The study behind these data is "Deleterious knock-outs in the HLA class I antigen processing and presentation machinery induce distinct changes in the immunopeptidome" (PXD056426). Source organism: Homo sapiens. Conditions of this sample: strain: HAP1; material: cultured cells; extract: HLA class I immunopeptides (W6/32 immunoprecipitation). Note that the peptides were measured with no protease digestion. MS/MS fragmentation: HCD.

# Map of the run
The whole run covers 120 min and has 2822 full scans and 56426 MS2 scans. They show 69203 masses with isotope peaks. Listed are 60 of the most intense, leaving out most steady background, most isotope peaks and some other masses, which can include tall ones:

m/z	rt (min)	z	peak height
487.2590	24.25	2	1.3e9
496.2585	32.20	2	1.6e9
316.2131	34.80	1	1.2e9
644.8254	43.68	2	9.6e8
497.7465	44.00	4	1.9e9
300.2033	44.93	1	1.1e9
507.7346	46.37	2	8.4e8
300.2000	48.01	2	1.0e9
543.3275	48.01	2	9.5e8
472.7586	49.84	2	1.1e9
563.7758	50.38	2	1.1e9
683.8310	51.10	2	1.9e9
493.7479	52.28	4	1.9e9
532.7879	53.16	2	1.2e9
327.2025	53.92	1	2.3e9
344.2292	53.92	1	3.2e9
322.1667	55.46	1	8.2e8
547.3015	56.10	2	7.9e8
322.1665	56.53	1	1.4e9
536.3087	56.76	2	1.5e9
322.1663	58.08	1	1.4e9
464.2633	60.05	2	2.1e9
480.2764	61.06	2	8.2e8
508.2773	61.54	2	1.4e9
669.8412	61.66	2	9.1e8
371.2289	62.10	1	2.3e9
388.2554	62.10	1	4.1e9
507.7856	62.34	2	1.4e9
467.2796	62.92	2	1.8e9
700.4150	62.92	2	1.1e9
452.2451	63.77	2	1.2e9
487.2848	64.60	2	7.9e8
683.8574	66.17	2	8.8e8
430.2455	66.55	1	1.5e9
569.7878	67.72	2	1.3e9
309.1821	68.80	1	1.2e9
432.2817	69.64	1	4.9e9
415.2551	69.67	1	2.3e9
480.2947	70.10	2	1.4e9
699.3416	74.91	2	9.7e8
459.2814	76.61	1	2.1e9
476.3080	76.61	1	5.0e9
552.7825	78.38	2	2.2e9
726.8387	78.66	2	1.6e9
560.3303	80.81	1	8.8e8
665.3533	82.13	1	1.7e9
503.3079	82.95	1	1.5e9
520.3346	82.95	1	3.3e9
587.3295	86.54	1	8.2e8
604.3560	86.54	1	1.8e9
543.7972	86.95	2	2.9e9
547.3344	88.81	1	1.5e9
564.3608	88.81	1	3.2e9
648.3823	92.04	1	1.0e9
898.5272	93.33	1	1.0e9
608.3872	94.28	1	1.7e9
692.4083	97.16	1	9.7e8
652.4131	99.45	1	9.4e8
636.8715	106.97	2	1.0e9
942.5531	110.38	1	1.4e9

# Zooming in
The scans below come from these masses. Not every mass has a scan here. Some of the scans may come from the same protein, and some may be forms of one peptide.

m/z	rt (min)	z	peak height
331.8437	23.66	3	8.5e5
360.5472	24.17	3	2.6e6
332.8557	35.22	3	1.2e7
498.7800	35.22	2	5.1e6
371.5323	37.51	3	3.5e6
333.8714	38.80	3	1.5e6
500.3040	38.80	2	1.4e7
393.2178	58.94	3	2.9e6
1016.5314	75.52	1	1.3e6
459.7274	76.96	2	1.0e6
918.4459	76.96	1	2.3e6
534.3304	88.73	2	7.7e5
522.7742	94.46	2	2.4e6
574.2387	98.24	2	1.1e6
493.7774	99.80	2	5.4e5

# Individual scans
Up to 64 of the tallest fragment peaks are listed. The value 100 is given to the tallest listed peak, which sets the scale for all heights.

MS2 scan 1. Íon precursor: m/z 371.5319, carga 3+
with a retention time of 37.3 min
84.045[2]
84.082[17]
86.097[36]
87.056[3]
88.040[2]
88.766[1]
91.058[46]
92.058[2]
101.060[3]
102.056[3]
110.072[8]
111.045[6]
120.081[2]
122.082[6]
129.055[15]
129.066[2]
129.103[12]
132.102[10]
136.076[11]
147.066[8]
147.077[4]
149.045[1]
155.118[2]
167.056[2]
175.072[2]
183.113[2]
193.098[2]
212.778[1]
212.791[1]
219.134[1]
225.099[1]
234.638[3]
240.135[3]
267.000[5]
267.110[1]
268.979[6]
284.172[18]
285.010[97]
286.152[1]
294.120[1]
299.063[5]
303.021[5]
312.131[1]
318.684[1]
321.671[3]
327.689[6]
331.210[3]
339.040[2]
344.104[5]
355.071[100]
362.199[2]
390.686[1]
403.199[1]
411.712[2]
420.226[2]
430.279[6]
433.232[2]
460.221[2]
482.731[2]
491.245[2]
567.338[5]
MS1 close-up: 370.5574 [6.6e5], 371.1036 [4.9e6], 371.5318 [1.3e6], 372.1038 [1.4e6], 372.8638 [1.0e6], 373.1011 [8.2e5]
Assigned peaks: nothing assigned
Putative IDs: unknown

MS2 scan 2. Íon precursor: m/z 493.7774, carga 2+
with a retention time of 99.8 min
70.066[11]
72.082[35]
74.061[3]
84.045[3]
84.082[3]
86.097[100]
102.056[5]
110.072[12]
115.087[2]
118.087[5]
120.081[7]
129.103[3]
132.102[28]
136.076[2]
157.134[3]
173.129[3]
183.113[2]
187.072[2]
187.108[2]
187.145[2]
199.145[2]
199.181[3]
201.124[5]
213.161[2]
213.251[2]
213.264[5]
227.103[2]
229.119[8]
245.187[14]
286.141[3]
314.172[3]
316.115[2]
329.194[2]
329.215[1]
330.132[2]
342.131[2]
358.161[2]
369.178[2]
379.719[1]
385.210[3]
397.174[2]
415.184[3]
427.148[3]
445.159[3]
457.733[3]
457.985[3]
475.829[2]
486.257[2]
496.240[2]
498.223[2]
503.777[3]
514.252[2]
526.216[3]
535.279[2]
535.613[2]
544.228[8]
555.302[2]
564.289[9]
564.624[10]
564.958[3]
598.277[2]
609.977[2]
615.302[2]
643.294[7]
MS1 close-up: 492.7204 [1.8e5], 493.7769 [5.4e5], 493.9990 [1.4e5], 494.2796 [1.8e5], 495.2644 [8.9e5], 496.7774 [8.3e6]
Assigned peaks:
m/z 132.102: y1 +L
m/z 245.187: y2 +L
m/z 229.119: b2 +VE
m/z 358.161: b3 +E
m/z 544.228: b5 +AD
m/z 643.294: b6 +V
m/z 526.216: b5-18
m/z 201.124: a2
m/z 615.302: a6
m/z 187.072: int AD
m/z 199.145: int VV
m/z 213.161: int VL
m/z 286.141: int ADV
m/z 314.172: int DVV
m/z 316.115: int EAD
m/z 330.132: int EEA
m/z 385.210: int ADVV
m/z 415.184: int EADV
m/z 445.159: int EEAD
m/z 72.082: V immonium
m/z 84.045: E-18 immonium
m/z 86.097: L/I immonium
m/z 102.056: E immonium
Putative IDs:
  VEEADVVLL: 90%
From: NADH-ubiquinone oxidoreductase 75 kDa subunit, mitochondrial (NDUFS1, P28331)

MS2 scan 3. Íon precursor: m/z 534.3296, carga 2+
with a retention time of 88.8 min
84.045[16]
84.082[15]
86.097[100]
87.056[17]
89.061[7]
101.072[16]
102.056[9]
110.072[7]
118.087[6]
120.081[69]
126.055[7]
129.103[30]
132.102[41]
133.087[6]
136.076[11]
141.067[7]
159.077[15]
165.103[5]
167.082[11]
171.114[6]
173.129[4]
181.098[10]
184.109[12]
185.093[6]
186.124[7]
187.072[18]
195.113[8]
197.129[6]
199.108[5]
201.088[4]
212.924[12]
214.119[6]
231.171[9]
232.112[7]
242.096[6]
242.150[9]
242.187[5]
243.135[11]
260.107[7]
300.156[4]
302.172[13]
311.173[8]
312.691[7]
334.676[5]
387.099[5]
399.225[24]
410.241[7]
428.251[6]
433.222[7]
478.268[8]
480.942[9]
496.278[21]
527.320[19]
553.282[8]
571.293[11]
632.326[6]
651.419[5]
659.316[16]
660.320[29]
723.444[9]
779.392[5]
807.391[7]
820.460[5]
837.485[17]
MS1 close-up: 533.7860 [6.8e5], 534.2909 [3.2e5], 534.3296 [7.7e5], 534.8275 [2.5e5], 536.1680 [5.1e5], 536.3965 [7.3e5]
Assigned peaks:
m/z 132.102: y1 +L
m/z 231.171: y2 +V
m/z 187.072: b2 +GE
m/z 300.156: b3 +I
m/z 428.251: b4 +K
m/z 527.320: b5 +V
m/z 312.691: b6(2+) +P
m/z 723.444: b7 +V
m/z 837.485: b8 +N
m/z 410.241: b4-18
m/z 820.460: b8-17
m/z 159.077: a2
m/z 311.173: int PVN
m/z 84.045: E-18 immonium
m/z 84.082: K-17 immonium
m/z 86.097: L/I immonium
m/z 87.056: N immonium
m/z 102.056: E immonium
Putative IDs:
  GEIKVPVNVL: 99%
From: Ras GTPase-activating protein 2 (RASA2, Q15283)

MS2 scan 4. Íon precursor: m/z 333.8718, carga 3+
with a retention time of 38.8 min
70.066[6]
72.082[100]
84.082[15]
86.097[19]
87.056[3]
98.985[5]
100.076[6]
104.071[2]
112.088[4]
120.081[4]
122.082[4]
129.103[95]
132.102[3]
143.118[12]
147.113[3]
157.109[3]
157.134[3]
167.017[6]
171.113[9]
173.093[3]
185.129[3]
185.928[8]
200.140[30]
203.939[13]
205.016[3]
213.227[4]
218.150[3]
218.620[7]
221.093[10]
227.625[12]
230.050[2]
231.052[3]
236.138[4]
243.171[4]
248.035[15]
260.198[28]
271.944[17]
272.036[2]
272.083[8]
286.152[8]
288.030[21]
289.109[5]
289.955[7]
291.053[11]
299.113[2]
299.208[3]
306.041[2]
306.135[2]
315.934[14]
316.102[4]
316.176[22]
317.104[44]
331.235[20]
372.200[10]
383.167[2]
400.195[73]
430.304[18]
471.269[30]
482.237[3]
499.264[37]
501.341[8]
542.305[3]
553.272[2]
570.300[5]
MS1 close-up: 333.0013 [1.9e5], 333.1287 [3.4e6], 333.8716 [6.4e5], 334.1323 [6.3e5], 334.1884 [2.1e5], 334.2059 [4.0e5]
Assigned peaks:
m/z 132.102: y1 +L
m/z 260.198: y2 +K
m/z 331.235: y3 +A
m/z 430.304: y4 +V
m/z 501.341: y5 +A
m/z 286.152: b2 +RE
m/z 400.195: b3 +N
m/z 499.264: b4 +V
m/z 570.300: b5 +A
m/z 243.171: y2-17
m/z 383.167: b3-17
m/z 482.237: b4-17
m/z 553.272: b5-17
m/z 372.200: a3
m/z 471.269: a4
m/z 542.305: a5
m/z 143.118: int VA-28
m/z 171.113: int VA
m/z 200.140: int AK
m/z 299.208: int VAK
m/z 72.082: V immonium
m/z 84.082: K-17 immonium
m/z 86.097: L/I immonium
m/z 87.056: N immonium
m/z 112.088: R-17 immonium
Putative IDs:
  RENVAVAKL: 99%
From: Splicing regulator SDE2 (SDE2, Q6IQ49)

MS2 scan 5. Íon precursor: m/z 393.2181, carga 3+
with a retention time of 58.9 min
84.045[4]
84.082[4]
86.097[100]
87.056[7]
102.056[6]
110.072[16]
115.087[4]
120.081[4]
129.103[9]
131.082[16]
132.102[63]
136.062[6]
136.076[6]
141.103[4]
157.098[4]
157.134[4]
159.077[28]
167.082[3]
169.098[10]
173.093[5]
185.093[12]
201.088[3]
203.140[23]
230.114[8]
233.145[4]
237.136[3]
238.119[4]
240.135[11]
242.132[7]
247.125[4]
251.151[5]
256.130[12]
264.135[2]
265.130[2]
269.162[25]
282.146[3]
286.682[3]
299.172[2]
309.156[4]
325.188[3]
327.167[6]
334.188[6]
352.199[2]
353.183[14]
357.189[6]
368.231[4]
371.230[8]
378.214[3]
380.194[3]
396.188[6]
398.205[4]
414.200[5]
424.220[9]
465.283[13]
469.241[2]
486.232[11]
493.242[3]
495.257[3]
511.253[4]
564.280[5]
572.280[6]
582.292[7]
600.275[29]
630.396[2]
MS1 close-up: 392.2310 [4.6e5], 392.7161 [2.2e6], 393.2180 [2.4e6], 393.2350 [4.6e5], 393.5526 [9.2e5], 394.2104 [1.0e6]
Assigned peaks:
m/z 132.102: y1 +L
m/z 269.162: y2 +H
m/z 368.231: y3 +V
m/z 465.283: y4 +P
m/z 233.145: y4(2+)
m/z 357.189: b3 +REA
m/z 486.232: b4 +E
m/z 600.275: b5 +N
m/z 251.151: y2-18
m/z 572.280: a5
m/z 173.093: int EA-28
m/z 201.088: int EA
m/z 237.136: int VH
m/z 325.188: int NIP
m/z 334.188: int PVH
m/z 84.045: E-18 immonium
m/z 86.097: L/I immonium
m/z 87.056: N immonium
m/z 102.056: E immonium
m/z 110.072: H immonium
Putative IDs:
  REAENIPVHL: 99%
From: Lysine-specific demethylase 5C (KDM5C, P41229)
Likely interfering peptide: SAAPSPAAL (2+), giving b2 159.077, y2 203.140, b3 230.114, b4 327.167, y4 371.230, b5 414.200, b6 511.253, b7 582.292

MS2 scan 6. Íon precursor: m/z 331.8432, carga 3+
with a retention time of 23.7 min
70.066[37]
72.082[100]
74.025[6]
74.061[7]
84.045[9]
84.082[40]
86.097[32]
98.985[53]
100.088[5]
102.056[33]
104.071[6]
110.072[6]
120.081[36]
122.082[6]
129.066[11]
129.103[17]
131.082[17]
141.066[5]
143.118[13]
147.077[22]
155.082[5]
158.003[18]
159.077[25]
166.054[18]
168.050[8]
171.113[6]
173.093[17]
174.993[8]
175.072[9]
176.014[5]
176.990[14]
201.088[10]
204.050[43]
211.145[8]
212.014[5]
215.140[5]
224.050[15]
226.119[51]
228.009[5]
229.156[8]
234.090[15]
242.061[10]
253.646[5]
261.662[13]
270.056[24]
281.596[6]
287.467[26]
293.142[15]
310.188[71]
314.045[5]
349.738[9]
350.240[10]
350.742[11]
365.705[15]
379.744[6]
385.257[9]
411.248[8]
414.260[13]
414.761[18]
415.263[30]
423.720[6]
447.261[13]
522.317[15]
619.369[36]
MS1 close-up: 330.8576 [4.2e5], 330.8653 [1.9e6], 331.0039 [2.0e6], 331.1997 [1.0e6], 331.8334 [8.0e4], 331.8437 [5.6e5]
Assigned peaks:
m/z 229.156: y2 +PL
m/z 385.257: y3 +R
m/z 522.317: y4 +H
m/z 261.662: y4(2+)
m/z 619.369: y5 +P
m/z 310.188: y5(2+)
m/z 175.072: b2 +SS
m/z 211.145: y2-18
m/z 365.705: y6-18(2+)
m/z 147.077: a2
m/z 70.066: P immonium
m/z 84.045: E-18 immonium
m/z 86.097: L/I immonium
m/z 102.056: E immonium
m/z 110.072: H immonium
Putative IDs:
  SSAEPHRPL: 99%
From: Probable JmjC domain-containing histone demethylation protein 2C (JMJD1C, Q15652)

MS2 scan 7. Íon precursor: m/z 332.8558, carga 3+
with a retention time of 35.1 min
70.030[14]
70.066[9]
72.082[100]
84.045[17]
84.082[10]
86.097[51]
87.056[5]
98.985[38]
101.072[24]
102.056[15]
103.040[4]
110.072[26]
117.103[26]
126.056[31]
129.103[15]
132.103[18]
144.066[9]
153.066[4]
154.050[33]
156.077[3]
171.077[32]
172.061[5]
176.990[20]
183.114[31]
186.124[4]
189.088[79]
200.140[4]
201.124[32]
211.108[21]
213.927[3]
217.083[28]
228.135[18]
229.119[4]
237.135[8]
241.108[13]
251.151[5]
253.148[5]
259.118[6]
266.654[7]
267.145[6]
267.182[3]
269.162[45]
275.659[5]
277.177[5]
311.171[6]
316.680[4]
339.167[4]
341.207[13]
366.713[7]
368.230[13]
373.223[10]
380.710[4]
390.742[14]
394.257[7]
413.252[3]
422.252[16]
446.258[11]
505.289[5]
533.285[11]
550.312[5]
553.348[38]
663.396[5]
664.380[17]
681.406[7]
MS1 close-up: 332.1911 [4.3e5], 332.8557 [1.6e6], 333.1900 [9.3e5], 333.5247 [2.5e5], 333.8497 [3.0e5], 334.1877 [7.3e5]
Assigned peaks:
m/z 132.103: y1 +L
m/z 269.162: y2 +H
m/z 368.230: y3 +V
m/z 553.348: y5 +GK
m/z 277.177: y5(2+)
m/z 681.406: y6 +Q
m/z 341.207: y6(2+)
m/z 390.742: y7(2+) +V
m/z 217.083: b2 +SE
m/z 251.151: y2-18
m/z 664.380: y6-17
m/z 446.258: y8-18(2+)
m/z 189.088: a2
m/z 186.124: int GK
m/z 200.140: int VQ-28
m/z 201.124: int EV-28
m/z 211.108: int EV-18
m/z 228.135: int VQ
m/z 229.119: int EV
m/z 237.135: int VH
m/z 413.252: int VQGK
m/z 422.252: int GKVH
m/z 72.082: V immonium
m/z 84.045: E-18 immonium
m/z 84.082: K-17 immonium
m/z 86.097: L/I immonium
m/z 101.072: Q immonium
m/z 102.056: E immonium
m/z 110.072: H immonium
Putative IDs:
  SEVQGKVHL: 99%
From: Ras GTPase-activating protein 2 (RASA2, Q15283) (or a close relative)

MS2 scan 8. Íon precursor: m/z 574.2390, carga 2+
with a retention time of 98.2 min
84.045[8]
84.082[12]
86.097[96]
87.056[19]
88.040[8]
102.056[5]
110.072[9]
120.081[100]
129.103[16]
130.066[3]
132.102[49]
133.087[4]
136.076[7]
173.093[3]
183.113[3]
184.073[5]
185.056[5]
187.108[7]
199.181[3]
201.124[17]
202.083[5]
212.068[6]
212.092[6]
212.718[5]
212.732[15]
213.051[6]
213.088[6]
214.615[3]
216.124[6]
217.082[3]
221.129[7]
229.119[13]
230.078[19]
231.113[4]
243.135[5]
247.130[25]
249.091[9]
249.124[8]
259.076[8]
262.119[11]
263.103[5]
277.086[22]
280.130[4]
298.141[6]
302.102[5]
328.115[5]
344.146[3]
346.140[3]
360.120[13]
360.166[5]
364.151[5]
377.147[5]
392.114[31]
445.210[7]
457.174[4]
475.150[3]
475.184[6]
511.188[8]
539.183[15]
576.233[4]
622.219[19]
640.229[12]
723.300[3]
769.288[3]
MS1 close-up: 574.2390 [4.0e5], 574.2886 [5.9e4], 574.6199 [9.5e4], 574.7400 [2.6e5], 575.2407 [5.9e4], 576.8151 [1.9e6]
Assigned peaks:
m/z 132.102: y1 +L
m/z 247.130: y2 +D
m/z 277.086: b2 +M[+15.9949]E
m/z 392.114: b3 +D
m/z 539.183: b4 +F
m/z 640.229: b5 +T
m/z 229.119: y2-18
m/z 344.146: y3-17
m/z 213.088: b2-64
m/z 259.076: b2-18
m/z 328.115: b3-64
m/z 475.184: b4-64
m/z 576.233: b5-64
m/z 622.219: b5-18
m/z 723.300: b6-64
m/z 769.288: b6-18
m/z 249.091: a2
m/z 511.188: a4
m/z 202.083: int ND-28
m/z 221.129: int FT-28
m/z 230.078: int ND
m/z 231.113: int FT-18
m/z 249.124: int FT
m/z 262.119: int FN
m/z 263.103: int DF
m/z 346.140: int DFT-18
m/z 364.151: int DFT
m/z 377.147: int FND
m/z 84.045: E-18 immonium
m/z 86.097: L/I immonium
m/z 87.056: N immonium
m/z 88.040: D immonium
m/z 102.056: E immonium
m/z 120.081: F immonium
Putative IDs:
  M[+15.9949]EDFTFNDL: 99%
From: snRNA-activating protein complex subunit 3 (SNAPC3, Q92966)

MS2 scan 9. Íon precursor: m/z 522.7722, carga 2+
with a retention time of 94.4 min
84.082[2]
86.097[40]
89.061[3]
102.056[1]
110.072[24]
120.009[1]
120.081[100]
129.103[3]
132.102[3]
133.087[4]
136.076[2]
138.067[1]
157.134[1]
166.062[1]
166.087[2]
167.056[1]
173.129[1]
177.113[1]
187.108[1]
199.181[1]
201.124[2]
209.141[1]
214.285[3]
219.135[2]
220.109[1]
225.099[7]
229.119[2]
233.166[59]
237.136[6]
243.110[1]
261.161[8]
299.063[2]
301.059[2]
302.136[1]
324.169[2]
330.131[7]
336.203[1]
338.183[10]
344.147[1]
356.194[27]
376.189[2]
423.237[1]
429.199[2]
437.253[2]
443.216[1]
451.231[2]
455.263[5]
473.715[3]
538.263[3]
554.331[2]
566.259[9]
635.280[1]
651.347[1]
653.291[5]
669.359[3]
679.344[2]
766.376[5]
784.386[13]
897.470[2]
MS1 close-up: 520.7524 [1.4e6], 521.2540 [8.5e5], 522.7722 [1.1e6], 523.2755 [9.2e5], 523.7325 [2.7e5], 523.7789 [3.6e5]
Assigned peaks:
m/z 132.102: y1 +L
m/z 219.135: y2 +S
m/z 356.194: y3 +H
m/z 455.263: y4 +V
m/z 554.331: y5 +V
m/z 669.359: y6 +D
m/z 784.386: y7 +D
m/z 897.470: y8 +L
m/z 261.161: b2 +FL
m/z 376.189: b3 +D
m/z 201.124: y2-18
m/z 338.183: y3-18
m/z 437.253: y4-18
m/z 651.347: y6-18
m/z 766.376: y7-18
m/z 233.166: a2
m/z 209.141: int VH-28
m/z 225.099: int HS
m/z 229.119: int LD
m/z 237.136: int VH
m/z 324.169: int VHS
m/z 330.131: int DDV
m/z 336.203: int VVH
m/z 344.147: int LDD
m/z 423.237: int VVHS
m/z 429.199: int DDVV
m/z 443.216: int LDDV
m/z 451.231: int DVVH
m/z 86.097: L/I immonium
m/z 110.072: H immonium
m/z 120.081: F immonium
Putative IDs:
  FLDDVVHSL: 99%
From: Probable JmjC domain-containing histone demethylation protein 2C (JMJD1C, Q15652)

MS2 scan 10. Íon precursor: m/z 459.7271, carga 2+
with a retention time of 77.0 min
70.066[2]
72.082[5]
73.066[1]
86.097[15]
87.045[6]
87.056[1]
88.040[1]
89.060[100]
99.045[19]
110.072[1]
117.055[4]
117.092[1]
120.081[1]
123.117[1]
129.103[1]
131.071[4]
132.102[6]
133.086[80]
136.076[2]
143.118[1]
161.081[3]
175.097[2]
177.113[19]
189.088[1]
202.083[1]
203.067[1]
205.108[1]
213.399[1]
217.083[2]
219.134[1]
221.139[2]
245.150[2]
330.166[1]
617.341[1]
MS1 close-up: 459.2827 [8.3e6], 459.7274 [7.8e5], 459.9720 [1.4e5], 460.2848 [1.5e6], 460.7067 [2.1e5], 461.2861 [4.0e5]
Assigned peaks:
m/z 132.102: y1 +L
m/z 217.083: b2 +SE
m/z 330.166: b3 +I
m/z 189.088: a2
m/z 72.082: V immonium
m/z 86.097: L/I immonium
m/z 88.040: D immonium
Putative IDs:
  SEIAGVDDL: 85%
  something unlisted: 15%
From: NADH-ubiquinone oxidoreductase 75 kDa subunit, mitochondrial (NDUFS1, P28331)

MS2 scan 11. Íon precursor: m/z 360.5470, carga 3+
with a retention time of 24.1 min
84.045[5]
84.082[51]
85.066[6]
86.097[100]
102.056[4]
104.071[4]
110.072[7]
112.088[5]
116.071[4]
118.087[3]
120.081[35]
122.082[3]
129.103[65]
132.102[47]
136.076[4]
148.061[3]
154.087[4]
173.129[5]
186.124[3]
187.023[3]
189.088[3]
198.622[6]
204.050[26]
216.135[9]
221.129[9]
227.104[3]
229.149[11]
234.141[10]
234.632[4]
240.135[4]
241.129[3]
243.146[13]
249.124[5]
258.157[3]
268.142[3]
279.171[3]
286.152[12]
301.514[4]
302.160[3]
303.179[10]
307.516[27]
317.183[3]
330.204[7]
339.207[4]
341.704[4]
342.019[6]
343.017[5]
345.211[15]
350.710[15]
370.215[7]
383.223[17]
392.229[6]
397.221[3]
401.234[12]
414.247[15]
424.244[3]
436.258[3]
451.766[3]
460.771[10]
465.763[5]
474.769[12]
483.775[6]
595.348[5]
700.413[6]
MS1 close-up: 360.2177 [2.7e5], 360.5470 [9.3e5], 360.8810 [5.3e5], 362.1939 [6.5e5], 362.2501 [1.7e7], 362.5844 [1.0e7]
Assigned peaks:
m/z 132.102: y1 +L
m/z 279.171: y2 +F
m/z 595.348: y5 +SKT
m/z 286.152: b2 +RE
m/z 414.247: b3 +K
m/z 243.146: b4(2+) +A
m/z 700.413: b6 +SK
m/z 350.710: b6(2+)
m/z 401.234: b7(2+) +T
m/z 474.769: b8(2+) +F
m/z 268.142: b2-18
m/z 397.221: b3-17
m/z 198.622: b3-18(2+)
m/z 234.141: b4-18(2+)
m/z 234.632: b4-17(2+)
m/z 341.704: b6-18(2+)
m/z 392.229: b7-18(2+)
m/z 465.763: b8-18(2+)
m/z 258.157: a2
m/z 216.135: int SK
m/z 221.129: int TF-28
m/z 249.124: int TF
m/z 317.183: int SKT
m/z 84.045: E-18 immonium
m/z 84.082: K-17 immonium
m/z 86.097: L/I immonium
m/z 102.056: E immonium
m/z 112.088: R-17 immonium
m/z 120.081: F immonium
Putative IDs:
  REKASKTFL: 99%
From: Lysine-specific demethylase 5C (KDM5C, P41229) (or a close relative)

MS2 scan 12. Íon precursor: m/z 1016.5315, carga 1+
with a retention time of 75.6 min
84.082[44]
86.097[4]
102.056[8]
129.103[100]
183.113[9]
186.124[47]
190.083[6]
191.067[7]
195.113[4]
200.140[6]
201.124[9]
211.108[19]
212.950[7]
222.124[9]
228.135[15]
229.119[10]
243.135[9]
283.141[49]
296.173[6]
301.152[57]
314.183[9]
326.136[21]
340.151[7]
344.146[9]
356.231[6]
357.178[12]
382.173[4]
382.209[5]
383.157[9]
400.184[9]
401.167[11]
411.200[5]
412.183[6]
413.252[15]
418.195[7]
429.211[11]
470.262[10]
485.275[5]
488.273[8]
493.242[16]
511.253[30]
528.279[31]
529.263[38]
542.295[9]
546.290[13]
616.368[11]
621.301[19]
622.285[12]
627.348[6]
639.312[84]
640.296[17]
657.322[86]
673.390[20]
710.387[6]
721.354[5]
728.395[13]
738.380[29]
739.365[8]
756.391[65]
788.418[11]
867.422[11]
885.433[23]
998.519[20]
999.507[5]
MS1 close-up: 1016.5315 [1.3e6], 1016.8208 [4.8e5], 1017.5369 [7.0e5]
Assigned peaks:
m/z 488.273: y4
m/z 616.368: y5 +K
m/z 673.390: y6 +G
m/z 788.418: y7 +D
m/z 229.119: b2 +EV
m/z 344.146: b3 +D
m/z 401.167: b4 +G
m/z 529.263: b5 +K
m/z 657.322: b6 +Q
m/z 756.391: b7 +V
m/z 885.433: b8 +E
m/z 243.135: y2-18
m/z 470.262: y4-18
m/z 383.157: b4-18
m/z 511.253: b5-18
m/z 639.312: b6-18
m/z 640.296: b6-17
m/z 738.380: b7-18
m/z 739.365: b7-17
m/z 867.422: b8-18
m/z 102.056: a1
m/z 201.124: a2
m/z 728.395: a7
m/z 998.519: precursor-18
m/z 999.507: precursor-17
m/z 186.124: int GK
m/z 200.140: int QV-28
m/z 228.135: int QV
m/z 301.152: int DGK
m/z 314.183: int GKQ
m/z 356.231: int KQV
m/z 357.178: int QVE
m/z 413.252: int GKQV
m/z 429.211: int DGKQ
m/z 485.275: int KQVE
m/z 84.082: K-17 immonium
m/z 86.097: L/I immonium
Putative IDs:
  EVDGKQVEL: 99%
From: Transforming protein RhoA (RHOA, P61586) (or a close relative)

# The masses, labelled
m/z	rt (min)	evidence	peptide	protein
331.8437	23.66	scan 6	SSAEPHRPL	JMJD1C
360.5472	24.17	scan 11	REKASKTFL	KDM5C (or a close relative)
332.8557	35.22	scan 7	SEVQGKVHL	RASA2 (or a close relative)
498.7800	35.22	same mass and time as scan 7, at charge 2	SEVQGKVHL	RASA2 (or a close relative)
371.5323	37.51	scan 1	unassigned	-
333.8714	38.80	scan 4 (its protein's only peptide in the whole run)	RENVAVAKL	SDE2 (rests on one peptide)
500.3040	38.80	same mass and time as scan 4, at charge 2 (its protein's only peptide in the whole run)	RENVAVAKL	SDE2 (rests on one peptide)
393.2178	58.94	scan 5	REAENIPVHL	KDM5C
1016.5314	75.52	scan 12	EVDGKQVEL	RHOA (or a close relative)
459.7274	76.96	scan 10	SEIAGVDDL	NDUFS1
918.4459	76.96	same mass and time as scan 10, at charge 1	SEIAGVDDL	NDUFS1
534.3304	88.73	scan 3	GEIKVPVNVL	RASA2
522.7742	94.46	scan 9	FLDDVVHSL	JMJD1C
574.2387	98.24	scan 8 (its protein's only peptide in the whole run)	M[+15.9949]EDFTFNDL	SNAPC3 (rests on one peptide)
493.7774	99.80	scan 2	VEEADVVLL	NDUFS1

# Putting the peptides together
- Scans 2 and 10: 2 peptides of NADH-ubiquinone oxidoreductase 75 kDa subunit, mitochondrial (NDUFS1, P28331). These scans cover residues 187-195 and 394-402 of its 727 residues.
- Scans 3 and 7: 2 peptides of Ras GTPase-activating protein 2 (RASA2, Q15283). These scans cover residues 147-155 and 270-279 of its 850 residues. 1 of the peptides could also come from a close relative.
- Scans 5 and 11: 2 peptides of Lysine-specific demethylase 5C (KDM5C, P41229). These scans cover residues 1007-1016 and 1082-1090 of its 1560 residues. 1 of the peptides could also come from a close relative.
- Scans 6 and 9: 2 peptides of Probable JmjC domain-containing histone demethylation protein 2C (JMJD1C, Q15652). These scans cover residues 242-250 and 928-936 of its 2540 residues.